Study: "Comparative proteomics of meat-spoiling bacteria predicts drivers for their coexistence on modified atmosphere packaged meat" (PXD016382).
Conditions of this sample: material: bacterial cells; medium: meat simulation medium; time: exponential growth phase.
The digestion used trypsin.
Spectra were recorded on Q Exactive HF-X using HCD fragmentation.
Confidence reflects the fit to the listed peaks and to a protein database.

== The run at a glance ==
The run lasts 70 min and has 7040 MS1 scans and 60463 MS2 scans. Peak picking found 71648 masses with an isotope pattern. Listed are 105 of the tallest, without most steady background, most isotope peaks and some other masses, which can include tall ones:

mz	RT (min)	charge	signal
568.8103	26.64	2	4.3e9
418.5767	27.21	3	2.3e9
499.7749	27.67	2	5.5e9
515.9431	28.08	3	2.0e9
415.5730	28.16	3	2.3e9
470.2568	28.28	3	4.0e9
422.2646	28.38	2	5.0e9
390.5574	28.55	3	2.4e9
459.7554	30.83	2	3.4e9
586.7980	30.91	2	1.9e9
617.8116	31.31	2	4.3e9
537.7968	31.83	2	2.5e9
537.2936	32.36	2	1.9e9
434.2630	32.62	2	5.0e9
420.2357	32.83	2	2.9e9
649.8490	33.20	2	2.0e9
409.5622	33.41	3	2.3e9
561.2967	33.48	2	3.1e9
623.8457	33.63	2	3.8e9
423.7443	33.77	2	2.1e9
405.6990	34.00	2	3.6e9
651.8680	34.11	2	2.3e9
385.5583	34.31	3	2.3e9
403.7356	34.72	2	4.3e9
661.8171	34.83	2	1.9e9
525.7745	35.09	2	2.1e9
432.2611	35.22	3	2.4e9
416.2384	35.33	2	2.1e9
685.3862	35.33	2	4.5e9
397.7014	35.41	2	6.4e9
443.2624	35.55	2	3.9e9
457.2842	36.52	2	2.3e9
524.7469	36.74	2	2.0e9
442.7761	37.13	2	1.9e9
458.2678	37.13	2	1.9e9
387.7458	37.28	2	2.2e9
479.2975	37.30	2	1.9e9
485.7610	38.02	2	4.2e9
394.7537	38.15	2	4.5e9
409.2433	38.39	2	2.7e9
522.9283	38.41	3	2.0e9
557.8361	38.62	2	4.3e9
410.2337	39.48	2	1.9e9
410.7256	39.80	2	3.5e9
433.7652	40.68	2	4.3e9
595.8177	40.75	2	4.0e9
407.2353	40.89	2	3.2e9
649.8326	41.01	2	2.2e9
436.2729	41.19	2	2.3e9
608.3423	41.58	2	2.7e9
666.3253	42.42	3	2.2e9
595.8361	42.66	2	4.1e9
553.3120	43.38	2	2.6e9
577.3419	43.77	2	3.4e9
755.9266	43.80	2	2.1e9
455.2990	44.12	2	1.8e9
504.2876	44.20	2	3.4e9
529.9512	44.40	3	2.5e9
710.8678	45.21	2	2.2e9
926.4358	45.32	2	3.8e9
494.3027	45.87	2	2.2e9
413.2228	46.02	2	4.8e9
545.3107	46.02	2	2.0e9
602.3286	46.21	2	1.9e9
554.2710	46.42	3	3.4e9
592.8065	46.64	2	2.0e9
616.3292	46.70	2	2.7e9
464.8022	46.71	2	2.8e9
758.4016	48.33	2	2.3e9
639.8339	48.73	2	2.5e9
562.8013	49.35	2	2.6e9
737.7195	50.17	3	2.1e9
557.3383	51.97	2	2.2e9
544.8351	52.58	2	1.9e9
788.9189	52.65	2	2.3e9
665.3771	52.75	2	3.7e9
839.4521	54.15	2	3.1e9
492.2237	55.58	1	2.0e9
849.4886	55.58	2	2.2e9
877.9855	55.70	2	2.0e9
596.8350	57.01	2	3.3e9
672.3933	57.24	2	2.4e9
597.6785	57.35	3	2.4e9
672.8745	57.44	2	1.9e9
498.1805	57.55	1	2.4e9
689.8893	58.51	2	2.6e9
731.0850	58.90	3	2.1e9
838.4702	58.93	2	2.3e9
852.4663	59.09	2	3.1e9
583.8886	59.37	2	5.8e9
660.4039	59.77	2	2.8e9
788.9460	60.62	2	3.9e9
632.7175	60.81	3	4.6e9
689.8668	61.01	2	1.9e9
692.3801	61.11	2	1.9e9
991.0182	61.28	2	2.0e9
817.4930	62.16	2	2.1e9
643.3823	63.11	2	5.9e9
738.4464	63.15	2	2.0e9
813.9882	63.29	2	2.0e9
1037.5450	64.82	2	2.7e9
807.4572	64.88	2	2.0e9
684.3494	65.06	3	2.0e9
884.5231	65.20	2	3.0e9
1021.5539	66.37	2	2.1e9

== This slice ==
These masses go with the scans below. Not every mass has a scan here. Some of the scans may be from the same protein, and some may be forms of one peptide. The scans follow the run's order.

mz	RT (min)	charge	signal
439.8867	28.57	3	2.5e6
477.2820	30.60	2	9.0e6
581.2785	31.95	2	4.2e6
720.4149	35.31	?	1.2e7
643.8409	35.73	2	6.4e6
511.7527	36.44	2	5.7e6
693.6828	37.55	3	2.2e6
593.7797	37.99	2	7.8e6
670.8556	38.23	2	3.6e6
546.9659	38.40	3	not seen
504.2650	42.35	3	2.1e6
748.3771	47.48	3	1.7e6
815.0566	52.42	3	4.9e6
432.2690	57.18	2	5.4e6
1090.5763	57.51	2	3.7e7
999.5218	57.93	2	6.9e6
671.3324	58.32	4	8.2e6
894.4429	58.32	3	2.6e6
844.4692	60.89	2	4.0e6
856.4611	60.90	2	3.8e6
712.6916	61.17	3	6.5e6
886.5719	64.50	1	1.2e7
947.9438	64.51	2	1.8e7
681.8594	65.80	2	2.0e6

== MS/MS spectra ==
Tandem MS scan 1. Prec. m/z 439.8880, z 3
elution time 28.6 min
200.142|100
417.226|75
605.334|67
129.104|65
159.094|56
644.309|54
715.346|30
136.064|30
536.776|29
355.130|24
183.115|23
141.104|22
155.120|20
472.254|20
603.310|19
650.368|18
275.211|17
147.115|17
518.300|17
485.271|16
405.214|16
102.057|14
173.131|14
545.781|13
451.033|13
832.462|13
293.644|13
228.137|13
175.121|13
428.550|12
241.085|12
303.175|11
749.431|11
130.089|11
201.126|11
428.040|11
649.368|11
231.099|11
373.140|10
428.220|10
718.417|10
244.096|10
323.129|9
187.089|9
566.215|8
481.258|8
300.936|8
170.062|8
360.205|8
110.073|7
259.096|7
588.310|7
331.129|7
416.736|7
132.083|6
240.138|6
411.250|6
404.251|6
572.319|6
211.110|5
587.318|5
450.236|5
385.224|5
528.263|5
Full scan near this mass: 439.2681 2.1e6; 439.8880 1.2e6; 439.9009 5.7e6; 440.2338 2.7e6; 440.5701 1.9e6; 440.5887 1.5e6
Fragment annotation:
y1 +R 175.121
y3 +QG 360.205
y4 +G 417.226
y5 +W 603.310
b3 +REV 385.224
b4 +S 472.254
b6 +GD 644.309
b7 +A 715.346
y5-NH3++ 293.644
int GDA 244.096
int SGDA 331.129
Imm-E 102.057
Imm-W 159.094
ID: REVSGDAWGQGR, almost certain
Probably co-isolated: NIEENISNEKK/3 at m/z 439.90, with y1 147.115, b2 228.137, y2 275.211, y4 518.300, y5 605.334, y6 718.417, y7 832.462

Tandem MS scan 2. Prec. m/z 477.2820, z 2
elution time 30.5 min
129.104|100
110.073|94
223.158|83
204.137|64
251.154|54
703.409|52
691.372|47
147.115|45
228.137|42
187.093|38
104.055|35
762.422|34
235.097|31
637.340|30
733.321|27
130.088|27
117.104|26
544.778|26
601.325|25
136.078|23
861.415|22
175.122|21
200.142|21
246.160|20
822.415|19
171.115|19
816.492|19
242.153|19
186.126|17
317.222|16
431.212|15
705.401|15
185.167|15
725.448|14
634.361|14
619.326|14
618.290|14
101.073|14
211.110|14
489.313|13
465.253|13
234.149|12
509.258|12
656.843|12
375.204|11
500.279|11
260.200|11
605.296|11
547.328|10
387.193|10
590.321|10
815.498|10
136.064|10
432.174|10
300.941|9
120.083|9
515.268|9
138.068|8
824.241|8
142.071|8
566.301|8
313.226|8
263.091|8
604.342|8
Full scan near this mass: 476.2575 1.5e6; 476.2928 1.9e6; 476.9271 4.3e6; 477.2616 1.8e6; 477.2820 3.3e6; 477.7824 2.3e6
Fragment annotation:
y1 +K 147.115
y2 +G 204.137
y3 +I 317.222
y5 +TA 489.313
y6 +D 604.342
y7 +V 703.409
y8 +I 816.492
b2 +HI 251.154
b4 +VD 465.253
b5 +T 566.301
b6 +A 637.340
y1-H2O 129.104
y1-NH3 130.088
y2-H2O 186.126
b6-H2O 619.326
a2 223.158
int AIG 242.153
int VDTA 387.193
Imm-H 110.073
ID: HIVDTAIGK, almost certain
Probably co-isolated: VQLAGVKDQDEAR/3 at m/z 476.93, with y1 175.122, b2 228.137, y2 246.160, y3 375.204, y5 618.290, y6 733.321, y7 861.415

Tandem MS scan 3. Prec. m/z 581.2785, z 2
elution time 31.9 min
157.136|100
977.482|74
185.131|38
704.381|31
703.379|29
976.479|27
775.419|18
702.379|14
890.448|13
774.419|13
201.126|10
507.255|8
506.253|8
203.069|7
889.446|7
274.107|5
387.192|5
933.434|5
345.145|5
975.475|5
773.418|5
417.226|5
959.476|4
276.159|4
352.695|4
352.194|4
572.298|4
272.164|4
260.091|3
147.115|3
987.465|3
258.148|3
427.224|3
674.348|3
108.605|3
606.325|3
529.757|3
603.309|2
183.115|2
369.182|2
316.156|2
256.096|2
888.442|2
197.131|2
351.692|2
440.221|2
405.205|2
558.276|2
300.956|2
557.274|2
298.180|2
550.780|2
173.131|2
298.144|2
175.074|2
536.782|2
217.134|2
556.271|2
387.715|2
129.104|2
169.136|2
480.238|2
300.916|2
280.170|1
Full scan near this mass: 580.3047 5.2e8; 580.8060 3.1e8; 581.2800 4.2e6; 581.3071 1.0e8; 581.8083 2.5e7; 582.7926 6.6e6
Relative to scan 1, this peptide measures about 156.10 Da lighter. Shared peaks include that scan's y4 and y5. Shifted by that mass: that scan's b4 to 316.156 (b3 here).
Fragment annotation:
y4 417.226
y5 +W 603.309
y6 +A 674.348
y9 +SGD 933.434
b3 +EVS 316.156
b3-H2O 298.144
a2 201.126
ID: EVSGDAWGQGR, highly likely
Probably co-isolated: ALSDAPVTEEK/2 at m/z 580.30, with y1 147.115, b2 185.131, b3 272.164, y2 276.159, b4 387.192, y3 405.205, y4 506.253, y6 702.379, y7 773.418, y8 888.442, y9 975.475

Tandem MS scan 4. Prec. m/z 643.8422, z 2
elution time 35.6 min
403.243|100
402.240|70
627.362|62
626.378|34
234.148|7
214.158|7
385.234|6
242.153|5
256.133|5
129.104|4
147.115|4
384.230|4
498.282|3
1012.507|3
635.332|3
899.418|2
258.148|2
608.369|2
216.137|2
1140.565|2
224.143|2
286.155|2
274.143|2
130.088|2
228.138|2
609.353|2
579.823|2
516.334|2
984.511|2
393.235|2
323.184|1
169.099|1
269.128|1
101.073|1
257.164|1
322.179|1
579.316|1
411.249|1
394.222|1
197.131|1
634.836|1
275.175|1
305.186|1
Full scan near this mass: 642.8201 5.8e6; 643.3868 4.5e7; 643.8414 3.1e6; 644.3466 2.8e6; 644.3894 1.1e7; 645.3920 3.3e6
Fragment annotation: none made
ID: no confident match

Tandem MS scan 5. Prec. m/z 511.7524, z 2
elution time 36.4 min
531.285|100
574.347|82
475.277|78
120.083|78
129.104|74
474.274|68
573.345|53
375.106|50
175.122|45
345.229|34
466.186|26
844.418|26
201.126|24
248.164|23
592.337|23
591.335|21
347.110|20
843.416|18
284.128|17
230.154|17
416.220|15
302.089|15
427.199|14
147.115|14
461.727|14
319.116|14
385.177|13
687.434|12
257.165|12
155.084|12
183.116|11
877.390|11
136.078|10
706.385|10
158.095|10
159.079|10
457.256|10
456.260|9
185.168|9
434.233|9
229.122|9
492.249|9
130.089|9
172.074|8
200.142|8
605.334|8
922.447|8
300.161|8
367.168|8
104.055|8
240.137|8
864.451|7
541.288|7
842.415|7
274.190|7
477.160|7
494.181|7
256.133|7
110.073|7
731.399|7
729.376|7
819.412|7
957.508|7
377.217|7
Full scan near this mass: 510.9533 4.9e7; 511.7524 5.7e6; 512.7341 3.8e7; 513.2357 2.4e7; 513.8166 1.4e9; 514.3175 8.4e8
Fragment annotation: none made
ID: no reliable match

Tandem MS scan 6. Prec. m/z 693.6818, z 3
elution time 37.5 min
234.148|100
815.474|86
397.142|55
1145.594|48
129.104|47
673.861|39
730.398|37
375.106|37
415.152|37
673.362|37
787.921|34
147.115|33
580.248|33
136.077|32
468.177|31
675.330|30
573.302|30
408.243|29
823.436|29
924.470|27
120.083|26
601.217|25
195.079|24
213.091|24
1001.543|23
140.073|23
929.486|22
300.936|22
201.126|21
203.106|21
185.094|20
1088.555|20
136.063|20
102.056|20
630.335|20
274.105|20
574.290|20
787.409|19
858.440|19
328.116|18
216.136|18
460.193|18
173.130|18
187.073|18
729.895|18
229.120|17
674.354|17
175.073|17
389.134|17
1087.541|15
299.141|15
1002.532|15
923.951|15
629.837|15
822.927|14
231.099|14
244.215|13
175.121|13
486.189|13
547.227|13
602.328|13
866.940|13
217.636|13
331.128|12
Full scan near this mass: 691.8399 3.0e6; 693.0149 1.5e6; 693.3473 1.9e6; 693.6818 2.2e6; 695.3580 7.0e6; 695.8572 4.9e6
Fragment annotation:
y1 +K 147.115
y8 815.474
y8++ 408.243
y10 +GE 1001.543
y11 +S 1088.555
y12 +G 1145.594
y12++ 573.302
y13++ +I 629.837
y14++ +S 673.362
y15++ +I 729.895
y16++ +D 787.409
y17++ +A 822.927
y19++ +DS 923.951
b2 +ET 231.099
y1-H2O 129.104
y6-NH3 630.335
b2-H2O 213.091
b3-H2O 328.116
b4-H2O 415.152
b5-H2O 486.189
b6-H2O 601.217
a1 102.056
a2 203.106
int DSA 274.105
int GSGE 331.128
int DSAD 389.134
y14++ iso1 673.861
y15++ iso1 730.398
ID: ETDSADISIGSGEPASDVAKK isolated at M+2, almost certain

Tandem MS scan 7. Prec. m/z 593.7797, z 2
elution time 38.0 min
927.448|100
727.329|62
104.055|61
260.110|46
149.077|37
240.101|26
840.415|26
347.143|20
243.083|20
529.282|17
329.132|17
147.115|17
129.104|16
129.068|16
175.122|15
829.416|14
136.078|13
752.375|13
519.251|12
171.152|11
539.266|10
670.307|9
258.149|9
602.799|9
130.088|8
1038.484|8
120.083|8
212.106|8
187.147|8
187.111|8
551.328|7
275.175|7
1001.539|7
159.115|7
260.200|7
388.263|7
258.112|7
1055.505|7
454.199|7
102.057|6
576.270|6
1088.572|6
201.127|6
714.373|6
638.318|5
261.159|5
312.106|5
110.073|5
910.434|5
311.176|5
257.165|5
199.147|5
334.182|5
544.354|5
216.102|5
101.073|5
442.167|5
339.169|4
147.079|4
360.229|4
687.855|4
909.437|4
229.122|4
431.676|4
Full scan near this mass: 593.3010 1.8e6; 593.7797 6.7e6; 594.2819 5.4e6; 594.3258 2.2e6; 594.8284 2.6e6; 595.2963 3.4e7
Fragment annotation:
y1 +R 175.122
y4 +NSY 539.266
y5 +M 670.307
y6 +G 727.329
y7 +I 840.415
y8 +S 927.448
y9 +Q 1055.505
b2 +MQ 260.110
b3 +S 347.143
y8-H2O 909.437
y9-NH3 1038.484
y9-H2O++ 519.251
b2-NH3 243.083
b3-H2O 329.132
int SI 201.127
int QS 216.102
int SIG 258.149
Imm-Q 101.073
Imm-M 104.055
Imm-Y 136.078
ID: MQSIGMNSYR, almost certain
Probably co-isolated: VSGDDAVAIVNK/2 at m/z 594.33, with y1 147.115, b2 187.111, y2 261.159, y3 360.229, y5 544.354, y10 1001.539, y11 1088.572

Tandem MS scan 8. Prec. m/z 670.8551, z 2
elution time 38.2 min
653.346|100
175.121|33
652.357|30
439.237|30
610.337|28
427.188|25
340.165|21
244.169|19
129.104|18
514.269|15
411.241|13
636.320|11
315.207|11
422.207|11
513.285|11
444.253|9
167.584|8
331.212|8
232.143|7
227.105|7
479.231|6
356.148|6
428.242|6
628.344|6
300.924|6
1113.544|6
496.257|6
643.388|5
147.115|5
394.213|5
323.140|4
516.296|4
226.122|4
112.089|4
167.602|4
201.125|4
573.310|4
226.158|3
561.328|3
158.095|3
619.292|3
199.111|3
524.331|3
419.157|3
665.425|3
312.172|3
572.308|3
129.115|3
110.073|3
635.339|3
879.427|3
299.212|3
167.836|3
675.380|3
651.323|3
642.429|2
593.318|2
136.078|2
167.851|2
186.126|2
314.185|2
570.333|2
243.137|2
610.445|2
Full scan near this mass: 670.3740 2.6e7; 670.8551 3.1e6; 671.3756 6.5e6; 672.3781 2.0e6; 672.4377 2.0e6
Fragment annotation:
y1 +K 147.115
y8 879.427
b3 +KVA 299.212
b4-H2O 444.253
Imm-Y 136.078
ID: KVAYIDSGSWSK, highly likely

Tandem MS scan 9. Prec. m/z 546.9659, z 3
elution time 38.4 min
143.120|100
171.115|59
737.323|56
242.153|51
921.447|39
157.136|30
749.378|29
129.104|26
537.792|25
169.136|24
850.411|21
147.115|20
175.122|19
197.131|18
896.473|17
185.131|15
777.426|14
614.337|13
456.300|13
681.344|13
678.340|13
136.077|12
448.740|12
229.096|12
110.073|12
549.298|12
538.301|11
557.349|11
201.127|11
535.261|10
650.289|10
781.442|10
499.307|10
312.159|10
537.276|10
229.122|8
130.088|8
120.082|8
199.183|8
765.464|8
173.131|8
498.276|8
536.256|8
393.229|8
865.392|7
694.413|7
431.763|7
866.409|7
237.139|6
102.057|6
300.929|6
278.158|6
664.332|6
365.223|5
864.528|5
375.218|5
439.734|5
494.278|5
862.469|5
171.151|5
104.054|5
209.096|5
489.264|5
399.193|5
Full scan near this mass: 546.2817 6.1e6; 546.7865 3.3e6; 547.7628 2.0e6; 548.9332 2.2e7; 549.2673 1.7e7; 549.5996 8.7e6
Fragment annotation:
y1 +K 147.115
y5 549.298
y6 +E 678.340
y7 +A 749.378
y8 +L 862.469
b2++ +KK 129.104
b6 777.426
y1-NH3 130.088
y2-NH3 201.127
y10-NH3++ 537.276
Imm-E 102.057
Imm-Y 136.077
ID: KKYEDLLAETETAK, almost certain
Probably co-isolated: GIALSDEQMK/2 at m/z 546.28, with b2 171.115, b3 242.153, y2 278.158, y4 535.261, y5 650.289, y6 737.323, y7 850.411, y8 921.447

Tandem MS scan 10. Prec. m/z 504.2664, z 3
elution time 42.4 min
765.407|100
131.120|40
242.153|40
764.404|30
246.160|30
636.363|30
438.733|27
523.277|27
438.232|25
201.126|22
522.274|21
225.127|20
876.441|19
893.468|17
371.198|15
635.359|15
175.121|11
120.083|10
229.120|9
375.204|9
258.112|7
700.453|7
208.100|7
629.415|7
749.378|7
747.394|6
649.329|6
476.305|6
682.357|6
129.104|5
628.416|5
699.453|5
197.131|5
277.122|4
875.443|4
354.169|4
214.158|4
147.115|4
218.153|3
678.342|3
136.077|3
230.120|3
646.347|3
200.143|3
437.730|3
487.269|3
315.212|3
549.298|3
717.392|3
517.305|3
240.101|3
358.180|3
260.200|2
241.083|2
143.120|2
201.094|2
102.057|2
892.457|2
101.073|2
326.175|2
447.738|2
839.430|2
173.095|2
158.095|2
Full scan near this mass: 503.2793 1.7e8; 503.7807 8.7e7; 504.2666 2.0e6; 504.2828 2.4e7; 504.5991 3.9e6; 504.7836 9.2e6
Compared with scan 9, the neutral mass is about 128.10 Da lighter. Shared peaks include scan 9's y1, y5, y6 and y7. Shifted by that mass: that scan's b6 to 649.329 (b5 here).
Fragment annotation:
y1 +K 147.115
y2 +A 218.153
y5 +TET 549.298
y6 +E 678.342
y7 +A 749.378
b5 649.329
y1-H2O 129.104
y2-H2O 200.143
y2-NH3 201.126
b9-H2O++ 523.277
Imm-E 102.057
Imm-Y 136.077
ID: KYEDLLAETETAK, highly likely
Probably co-isolated: IQEIFEAR/2 at m/z 503.28, with y1 175.121, b2 242.153, y2 246.160, b3 371.198, y3 375.204, y4 522.274, y5 635.359, y6 764.404

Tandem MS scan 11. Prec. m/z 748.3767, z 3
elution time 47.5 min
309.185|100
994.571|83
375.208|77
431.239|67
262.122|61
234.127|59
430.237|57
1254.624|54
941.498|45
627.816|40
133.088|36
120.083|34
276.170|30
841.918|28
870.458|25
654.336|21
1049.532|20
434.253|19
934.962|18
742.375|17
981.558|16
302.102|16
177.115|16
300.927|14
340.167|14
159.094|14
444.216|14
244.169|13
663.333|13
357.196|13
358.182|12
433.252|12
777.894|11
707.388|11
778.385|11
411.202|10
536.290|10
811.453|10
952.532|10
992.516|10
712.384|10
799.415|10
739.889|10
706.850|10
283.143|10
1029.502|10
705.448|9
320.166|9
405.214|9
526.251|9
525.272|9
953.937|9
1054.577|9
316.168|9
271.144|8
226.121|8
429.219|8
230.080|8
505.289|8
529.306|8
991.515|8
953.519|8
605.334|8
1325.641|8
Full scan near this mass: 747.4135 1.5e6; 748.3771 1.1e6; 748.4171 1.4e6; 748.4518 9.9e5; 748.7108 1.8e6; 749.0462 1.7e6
Fragment annotation:
y4 405.214
y6 +SL 605.334
y8 +GH 799.415
y10 +TE 1029.502
y12 +PQ 1254.624
y12++ 627.816
y13++ +A 663.333
y14++ +S 706.850
y15++ +A 742.375
y16++ +A 777.894
y18++ +GA 841.918
y19++ +W 934.962
b2 +NF 262.122
b3 +L 375.208
y13-H2O++ 654.336
b3-H2O 357.196
b3-NH3 358.182
a2 234.127
int GAAA 271.144
Imm-F 120.083
Imm-W 159.094
ID: NFLWGAAASAPQTEGHSLSNGK, almost certain

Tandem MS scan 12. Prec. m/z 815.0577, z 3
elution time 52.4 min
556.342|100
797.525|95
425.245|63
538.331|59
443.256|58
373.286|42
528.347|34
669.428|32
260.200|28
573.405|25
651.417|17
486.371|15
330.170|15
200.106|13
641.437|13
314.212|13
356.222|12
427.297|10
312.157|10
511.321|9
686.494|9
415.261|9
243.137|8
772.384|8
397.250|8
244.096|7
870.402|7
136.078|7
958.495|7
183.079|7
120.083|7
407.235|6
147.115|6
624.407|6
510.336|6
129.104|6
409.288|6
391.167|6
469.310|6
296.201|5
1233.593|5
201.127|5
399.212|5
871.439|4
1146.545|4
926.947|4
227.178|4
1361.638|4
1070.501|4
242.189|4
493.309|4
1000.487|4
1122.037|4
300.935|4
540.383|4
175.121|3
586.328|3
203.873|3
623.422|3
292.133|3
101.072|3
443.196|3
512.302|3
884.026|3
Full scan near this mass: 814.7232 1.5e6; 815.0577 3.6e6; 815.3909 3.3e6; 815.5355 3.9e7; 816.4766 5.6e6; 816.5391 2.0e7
Fragment annotation:
y1 +R 175.121
y3 +SH 399.212
y4 +L 512.302
y6 +ME 772.384
y7 +V 871.439
y8 +S 958.495
y10 +GM 1146.545
y11 +S 1233.593
y12 +Q 1361.638
y15++ +SYQ 870.402
y16++ +L 926.947
y17++ +F 1000.487
y19++ +NE 1122.037
b2 +AQ 200.106
b4 +NE 443.196
b2-NH3 183.079
Imm-Q 101.072
Imm-F 120.083
Imm-Y 136.078
ID: AQNEFLSYQQSGMSVMELSHR isolated at M+1, highly likely

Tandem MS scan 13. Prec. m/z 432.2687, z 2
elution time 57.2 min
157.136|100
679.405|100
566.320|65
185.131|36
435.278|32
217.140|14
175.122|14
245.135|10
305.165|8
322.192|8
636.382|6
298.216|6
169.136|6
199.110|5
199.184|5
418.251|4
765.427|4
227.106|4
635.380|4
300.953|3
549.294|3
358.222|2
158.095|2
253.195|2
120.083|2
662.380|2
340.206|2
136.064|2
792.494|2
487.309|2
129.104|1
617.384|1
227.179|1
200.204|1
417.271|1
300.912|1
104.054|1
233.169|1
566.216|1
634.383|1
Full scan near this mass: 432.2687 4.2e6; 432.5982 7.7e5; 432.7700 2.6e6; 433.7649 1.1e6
Fragment annotation:
y1 +R 175.122
y2 +F 322.192
y3 +L 435.278
y4 +M 566.320
y5 +I 679.405
y5++ 340.206
y6 +I 792.494
b2 +AI 185.131
b3 +I 298.216
y1-NH3 158.095
y2-NH3 305.165
y3-NH3 418.251
y4-NH3 549.294
y5-NH3 662.380
a2 157.136
int II-CO 199.184
int IM-CO 217.140
int II 227.179
int IM 245.135
int IIM 358.222
Imm-M 104.054
Imm-F 120.083
ID: AIIMLFR, almost certain

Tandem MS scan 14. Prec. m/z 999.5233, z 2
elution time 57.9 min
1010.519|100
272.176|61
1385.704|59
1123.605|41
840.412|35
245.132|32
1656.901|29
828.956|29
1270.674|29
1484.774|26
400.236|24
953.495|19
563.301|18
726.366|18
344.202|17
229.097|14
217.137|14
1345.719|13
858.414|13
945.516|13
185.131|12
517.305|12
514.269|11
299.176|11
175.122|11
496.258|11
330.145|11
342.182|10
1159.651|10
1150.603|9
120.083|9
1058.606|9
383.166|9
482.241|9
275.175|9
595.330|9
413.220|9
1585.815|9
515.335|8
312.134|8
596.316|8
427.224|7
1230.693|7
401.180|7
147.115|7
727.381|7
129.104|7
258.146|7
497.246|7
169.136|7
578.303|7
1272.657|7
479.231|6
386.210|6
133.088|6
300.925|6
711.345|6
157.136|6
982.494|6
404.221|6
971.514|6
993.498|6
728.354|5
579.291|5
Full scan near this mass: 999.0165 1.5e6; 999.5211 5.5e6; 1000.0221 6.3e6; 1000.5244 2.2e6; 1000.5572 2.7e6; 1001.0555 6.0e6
Fragment annotation:
y1 +R 175.122
y2 +P 272.176
y3 +Q 400.236
y4 +Y 563.301
y5 +Y 726.366
y6 +N 840.412
y7 +L 953.495
y8 +G 1010.519
y9 +L 1123.605
y10 +F 1270.674
y11 +D 1385.704
y12 +V 1484.774
y13 +T 1585.815
b2 +IA 185.131
b3 +N 299.176
b4 +N 413.220
b5 +T 514.269
y8-NH3 993.498
y8-NH3++ 497.246
b5-H2O 496.258
b6-H2O 595.330
b6-NH3 596.316
b7-NH3 711.345
b8-NH3 858.414
a2 157.136
int NN 229.097
int NNT-H2O 312.134
int NNT 330.145
Imm-F 120.083
ID: IANNTVDFLGLNYYQPR, almost certain

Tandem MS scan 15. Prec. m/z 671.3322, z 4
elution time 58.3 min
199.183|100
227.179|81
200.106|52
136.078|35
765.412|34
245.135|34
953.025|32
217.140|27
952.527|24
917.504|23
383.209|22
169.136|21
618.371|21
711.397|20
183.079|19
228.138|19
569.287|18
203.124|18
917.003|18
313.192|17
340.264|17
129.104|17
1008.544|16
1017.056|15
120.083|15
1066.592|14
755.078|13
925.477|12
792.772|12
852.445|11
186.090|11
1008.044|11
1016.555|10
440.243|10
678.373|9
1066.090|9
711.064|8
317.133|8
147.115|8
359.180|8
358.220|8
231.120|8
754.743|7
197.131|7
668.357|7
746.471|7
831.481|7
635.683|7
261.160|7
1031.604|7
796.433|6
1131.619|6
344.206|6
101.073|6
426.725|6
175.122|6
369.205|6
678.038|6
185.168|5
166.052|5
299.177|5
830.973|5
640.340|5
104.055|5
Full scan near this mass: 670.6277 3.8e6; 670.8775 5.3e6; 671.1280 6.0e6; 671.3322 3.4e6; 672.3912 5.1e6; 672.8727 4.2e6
Fragment annotation:
y1 +R 175.122
y3 +GH 369.205
y4 +A 440.243
y5 +E 569.287
y6 +V 668.357
y7 +P 765.412
y7++ 383.209
y8 +S 852.445
y8++ 426.725
b2 +AQ 200.106
b3 +L 313.192
b2-NH3 183.079
Imm-Q 101.073
Imm-F 120.083
Imm-Y 136.078
ID: AQLLYDFLDHSDFYTSPVEAGHR isolated at M+1, highly likely

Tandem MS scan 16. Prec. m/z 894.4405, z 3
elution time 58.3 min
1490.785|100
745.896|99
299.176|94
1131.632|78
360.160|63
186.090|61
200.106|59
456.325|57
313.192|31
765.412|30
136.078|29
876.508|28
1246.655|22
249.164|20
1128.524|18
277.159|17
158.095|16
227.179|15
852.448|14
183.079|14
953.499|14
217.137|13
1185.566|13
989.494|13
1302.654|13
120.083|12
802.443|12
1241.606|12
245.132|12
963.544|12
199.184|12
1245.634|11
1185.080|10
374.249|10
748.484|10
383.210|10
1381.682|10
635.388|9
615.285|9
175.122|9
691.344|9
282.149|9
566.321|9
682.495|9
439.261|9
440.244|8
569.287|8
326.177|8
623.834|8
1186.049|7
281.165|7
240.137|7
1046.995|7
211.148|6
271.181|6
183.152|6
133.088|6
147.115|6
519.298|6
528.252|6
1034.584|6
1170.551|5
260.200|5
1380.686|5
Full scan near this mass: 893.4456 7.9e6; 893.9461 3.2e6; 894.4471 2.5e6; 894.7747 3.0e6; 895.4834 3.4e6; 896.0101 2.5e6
Fragment annotation:
y1 +R 175.122
y4 +AGH 440.244
y5 +E 569.287
y7 +PV 765.412
y7++ 383.210
y8 +S 852.448
y9 +T 953.499
y18++ 1046.995
y19++ +Y 1128.524
y21++ +LL 1241.606
b2 +AQ 200.106
b3 +L 313.192
b21++ 1185.566
y1-NH3 158.095
b2-NH3 183.079
int PVE 326.177
Imm-F 120.083
Imm-Y 136.078
ID: AQLLYDFLDHSDFYTSPVEAGHR, highly likely

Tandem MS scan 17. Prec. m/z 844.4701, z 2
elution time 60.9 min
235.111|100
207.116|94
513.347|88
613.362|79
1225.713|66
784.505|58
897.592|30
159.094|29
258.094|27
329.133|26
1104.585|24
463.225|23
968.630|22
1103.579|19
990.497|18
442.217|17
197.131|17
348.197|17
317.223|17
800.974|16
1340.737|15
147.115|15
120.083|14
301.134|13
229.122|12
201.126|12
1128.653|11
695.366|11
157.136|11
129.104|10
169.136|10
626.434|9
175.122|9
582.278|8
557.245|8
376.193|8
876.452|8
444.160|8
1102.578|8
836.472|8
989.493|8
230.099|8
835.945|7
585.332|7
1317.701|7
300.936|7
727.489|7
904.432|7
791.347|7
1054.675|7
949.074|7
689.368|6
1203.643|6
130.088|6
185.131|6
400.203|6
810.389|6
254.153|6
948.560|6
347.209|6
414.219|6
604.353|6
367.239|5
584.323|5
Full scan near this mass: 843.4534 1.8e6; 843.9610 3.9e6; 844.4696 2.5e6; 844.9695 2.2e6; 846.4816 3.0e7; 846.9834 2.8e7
Fragment annotation:
y1 +K 147.115
y3 +GL 317.223
y5 +PV 513.347
y6 +I 626.434
y7 +T 727.489
y8 +G 784.505
y9 +L 897.592
y10 +A 968.630
y11 +C(+57.02) 1128.653
y12 +P 1225.713
y12++ 613.362
y13 +D 1340.737
b2 +SF 235.111
b3 +L 348.197
b4 +D 463.225
b7 +PC(+57.02)A 791.347
b8 +L 904.432
y1-H2O 129.104
y1-NH3 130.088
y12-H2O++ 604.353
a2 207.116
int AL-CO 157.136
int PV-CO 169.136
int AL 185.131
int PV 197.131
int LD-CO 201.126
int LD 229.122
int PC(+57.02)-CO 230.099
int PVG 254.153
int PC(+57.02) 258.094
int PC(+57.02)A 329.133
int IPVG 367.239
int FLD 376.193
int PC(+57.02)AL 442.217
int DPC(+57.02)A 444.160
Imm-F 120.083
ID: SFLDPC(+57.02)ALGTIPVGLK, almost certain

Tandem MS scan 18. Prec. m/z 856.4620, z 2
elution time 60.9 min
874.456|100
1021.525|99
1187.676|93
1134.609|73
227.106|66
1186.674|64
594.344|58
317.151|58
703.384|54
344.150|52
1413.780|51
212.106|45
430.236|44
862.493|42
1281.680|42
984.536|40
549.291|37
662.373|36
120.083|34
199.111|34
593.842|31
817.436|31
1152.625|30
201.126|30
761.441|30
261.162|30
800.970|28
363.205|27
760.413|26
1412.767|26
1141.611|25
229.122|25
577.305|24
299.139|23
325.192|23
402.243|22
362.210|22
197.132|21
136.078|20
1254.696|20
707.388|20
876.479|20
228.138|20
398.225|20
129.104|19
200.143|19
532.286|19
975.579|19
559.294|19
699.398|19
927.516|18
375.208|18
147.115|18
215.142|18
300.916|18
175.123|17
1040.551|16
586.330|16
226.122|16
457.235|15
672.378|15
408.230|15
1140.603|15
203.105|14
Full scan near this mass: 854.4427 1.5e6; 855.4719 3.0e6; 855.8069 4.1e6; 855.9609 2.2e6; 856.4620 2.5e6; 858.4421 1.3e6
Fragment annotation:
y1 +K 147.115
y2 +N 261.162
y3 +T 362.210
y6 +PPF 703.384
y7 +G 760.413
y8 +G 817.436
y9 +G 874.456
y10 +F 1021.525
y11 +L 1134.609
y12 +F 1281.680
b2 +TT 203.105
b3 +N 317.151
b4 +L 430.236
b5 +F 577.305
y1-H2O 129.104
b3-H2O 299.139
b5-H2O 559.294
b6-H2O 672.378
b8-H2O 876.479
a4 402.243
int GGP 212.106
int NLF 375.208
Imm-F 120.083
ID: TTNLFLFGGGPPFTNK isolated at M+1, almost certain

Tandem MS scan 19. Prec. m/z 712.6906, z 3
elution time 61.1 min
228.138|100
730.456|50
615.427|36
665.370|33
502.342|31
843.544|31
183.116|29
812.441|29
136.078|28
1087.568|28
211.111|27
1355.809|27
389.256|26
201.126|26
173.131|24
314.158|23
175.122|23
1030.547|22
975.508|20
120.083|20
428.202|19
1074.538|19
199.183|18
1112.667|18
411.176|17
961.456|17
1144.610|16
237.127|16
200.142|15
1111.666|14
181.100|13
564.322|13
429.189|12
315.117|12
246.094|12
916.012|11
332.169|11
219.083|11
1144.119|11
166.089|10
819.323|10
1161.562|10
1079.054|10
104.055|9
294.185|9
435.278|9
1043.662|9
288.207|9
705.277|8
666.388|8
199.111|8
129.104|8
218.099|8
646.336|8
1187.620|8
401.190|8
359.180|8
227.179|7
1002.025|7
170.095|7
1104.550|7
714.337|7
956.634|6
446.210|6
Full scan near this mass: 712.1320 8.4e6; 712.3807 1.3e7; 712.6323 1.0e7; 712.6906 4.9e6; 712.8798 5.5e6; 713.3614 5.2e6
Fragment annotation:
y1 +R 175.122
y2 +L 288.207
y3 +F 435.278
y4 +E 564.322
y5 +T 665.370
y6 +F 812.441
y7 +Y 975.508
y8 +E 1104.550
b6 646.336
b11 1161.562
int MIS-H2O 314.158
int MIS 332.169
Imm-M 104.055
Imm-F 120.083
Imm-Y 136.078
ID: LKESGMISDAEYFTEFLR, almost certain
Probably co-isolated: LNMSIINGGDGSGHHPSQSLLDLLTIR/4 at m/z 712.13, with b2 228.138, b3 359.180, y3 389.256, b4 446.210, y4 502.342, y5 615.427, y6 730.456, y7 843.544, y8 956.634, y9 1043.662, y12 1355.809

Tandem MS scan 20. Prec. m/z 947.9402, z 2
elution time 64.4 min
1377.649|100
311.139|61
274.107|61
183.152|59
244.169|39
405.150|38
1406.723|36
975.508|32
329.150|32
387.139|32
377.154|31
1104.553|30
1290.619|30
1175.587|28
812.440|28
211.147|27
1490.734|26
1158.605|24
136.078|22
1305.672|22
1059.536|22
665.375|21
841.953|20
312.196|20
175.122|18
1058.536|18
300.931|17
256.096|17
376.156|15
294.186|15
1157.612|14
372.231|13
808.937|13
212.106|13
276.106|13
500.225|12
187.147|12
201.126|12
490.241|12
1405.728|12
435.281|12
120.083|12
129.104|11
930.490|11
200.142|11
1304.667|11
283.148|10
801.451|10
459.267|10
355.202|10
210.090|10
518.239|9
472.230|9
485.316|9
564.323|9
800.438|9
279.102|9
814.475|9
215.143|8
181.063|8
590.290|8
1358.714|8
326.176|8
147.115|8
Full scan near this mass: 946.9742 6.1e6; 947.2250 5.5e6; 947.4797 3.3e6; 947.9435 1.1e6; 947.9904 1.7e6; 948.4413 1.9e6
Against scan 19, this peptide measures about 241.18 Da lighter. Recurring here: scan 19's y1, y3, y4, y5, y6, y7 and y8. Shifted by that mass: scan 19's b6 to 405.150 (b4 here).
Fragment annotation:
y1 +R 175.122
y3 +FL 435.281
y4 +E 564.323
y5 +T 665.375
y6 +F 812.440
y7 +Y 975.508
y8 +E 1104.553
y9 +A 1175.587
y10 +D 1290.619
y11 +S 1377.649
y12 +I 1490.734
b3 +ESG 274.107
b4 +M 405.150
b5 +I 518.239
b3-H2O 256.096
b4-H2O 387.139
b5-H2O 500.225
a4 377.154
a5 490.241
int SGM 276.106
Imm-F 120.083
Imm-Y 136.078
ID: ESGMISDAEYFTEFLR, almost certain

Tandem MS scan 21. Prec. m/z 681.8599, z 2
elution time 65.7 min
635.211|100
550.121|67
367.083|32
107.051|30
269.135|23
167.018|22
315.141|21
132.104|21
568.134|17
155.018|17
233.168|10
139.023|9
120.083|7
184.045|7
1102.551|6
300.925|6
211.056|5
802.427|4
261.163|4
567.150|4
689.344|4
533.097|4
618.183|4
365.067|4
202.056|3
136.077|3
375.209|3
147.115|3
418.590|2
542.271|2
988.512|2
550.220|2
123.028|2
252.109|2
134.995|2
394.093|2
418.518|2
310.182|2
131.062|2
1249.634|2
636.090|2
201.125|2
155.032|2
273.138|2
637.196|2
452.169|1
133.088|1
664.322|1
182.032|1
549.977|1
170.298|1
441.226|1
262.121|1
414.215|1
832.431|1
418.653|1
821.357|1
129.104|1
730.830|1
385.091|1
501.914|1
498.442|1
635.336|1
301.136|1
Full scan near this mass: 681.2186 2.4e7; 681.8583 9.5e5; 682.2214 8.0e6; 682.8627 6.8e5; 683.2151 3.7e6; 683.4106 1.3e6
Fragment annotation:
y1 +K 147.115
y2 +Y 310.182
y3 +M 441.226
y4 +T 542.271
y5 +F 689.344
y6 +L 802.427
y7 +W 988.512
y8 +N 1102.551
y9 +F 1249.634
b2 +IF 261.163
b3 +N 375.209
y1-H2O 129.104
a2 233.168
Imm-F 120.083
Imm-Y 136.077
ID: IFNWLFTMYK, highly likely

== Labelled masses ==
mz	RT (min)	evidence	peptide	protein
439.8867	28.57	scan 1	REVSGDAWGQGR	qoxB
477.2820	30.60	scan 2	HIVDTAIGK	Peptidase S51 dipeptidase E (A0A1D2L3E9)
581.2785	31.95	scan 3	EVSGDAWGQGR	qoxB
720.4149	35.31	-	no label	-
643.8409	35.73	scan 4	no label	-
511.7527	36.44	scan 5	no label	-
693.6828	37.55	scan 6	ETDSADISIGSGEPASDVAKK isolated at M+2	YceG-like family protein (A0A1D2KV89)
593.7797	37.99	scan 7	MQSIGMNSYR	Glycoside hydrolase family 1 protein (A0A1D2KCZ2)
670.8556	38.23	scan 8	KVAYIDSGSWSK	serC
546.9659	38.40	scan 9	KKYEDLLAETETAK	YceG-like family protein (A0A1D2KV89)
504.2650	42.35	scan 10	KYEDLLAETETAK	YceG-like family protein (A0A1D2KV89)
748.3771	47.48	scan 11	NFLWGAAASAPQTEGHSLSNGK	Glycoside hydrolase family 1 protein (A0A1D2KCZ2)
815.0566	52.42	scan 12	AQNEFLSYQQSGMSVMELSHR isolated at M+1	serC
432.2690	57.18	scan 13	AIIMLFR	qoxB
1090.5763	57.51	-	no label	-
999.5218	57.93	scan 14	IANNTVDFLGLNYYQPR	Glycoside hydrolase family 1 protein (A0A1D2KCZ2)
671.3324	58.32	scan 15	AQLLYDFLDHSDFYTSPVEAGHR isolated at M+1	serC
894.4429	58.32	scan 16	AQLLYDFLDHSDFYTSPVEAGHR	serC
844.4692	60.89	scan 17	SFLDPC(+57.02)ALGTIPVGLK	Glycoside hydrolase family 1 protein (A0A1D2KCZ2)
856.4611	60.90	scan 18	TTNLFLFGGGPPFTNK isolated at M+1	Peptidase S51 dipeptidase E (A0A1D2L3E9)
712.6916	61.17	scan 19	LKESGMISDAEYFTEFLR	YceG-like family protein (A0A1D2KV89)
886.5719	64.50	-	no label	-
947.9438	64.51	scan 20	ESGMISDAEYFTEFLR	YceG-like family protein (A0A1D2KV89)
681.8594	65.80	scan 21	IFNWLFTMYK	qoxB

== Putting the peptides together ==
- Scans 1, 3, 13 and 21: 4 peptides of Quinol oxidase subunit 1 (qoxB, A0A2X0QZM3). These scans cover residues 67-73, 362-371 and 525-536 of its 663 residues.
- Scans 2 and 18: 2 peptides of Peptidase S51 dipeptidase E (BTBSAS_140004, A0A1D2L3E9). These scans cover residues 2-17 and 100-108 of its 243 residues.
- Scans 6, 9, 10, 19 and 20: 5 peptides of YceG-like family protein (CNY62_01910, A0A1D2KV89). These scans cover residues 56-69 and 98-136 of its 168 residues.
- Scans 7, 11, 14 and 17: 4 peptides of Glycoside hydrolase family 1 protein (CNY62_08035, A0A1D2KCZ2). These scans cover residues 7-28, 67-76, 247-262 and 282-298 of its 459 residues.
- Scans 8, 12, 15 and 16: 3 peptides of Phosphoserine aminotransferase (serC, A0A1D2KSX2). These scans cover residues 23-43, 93-104 and 270-292 of its 367 residues.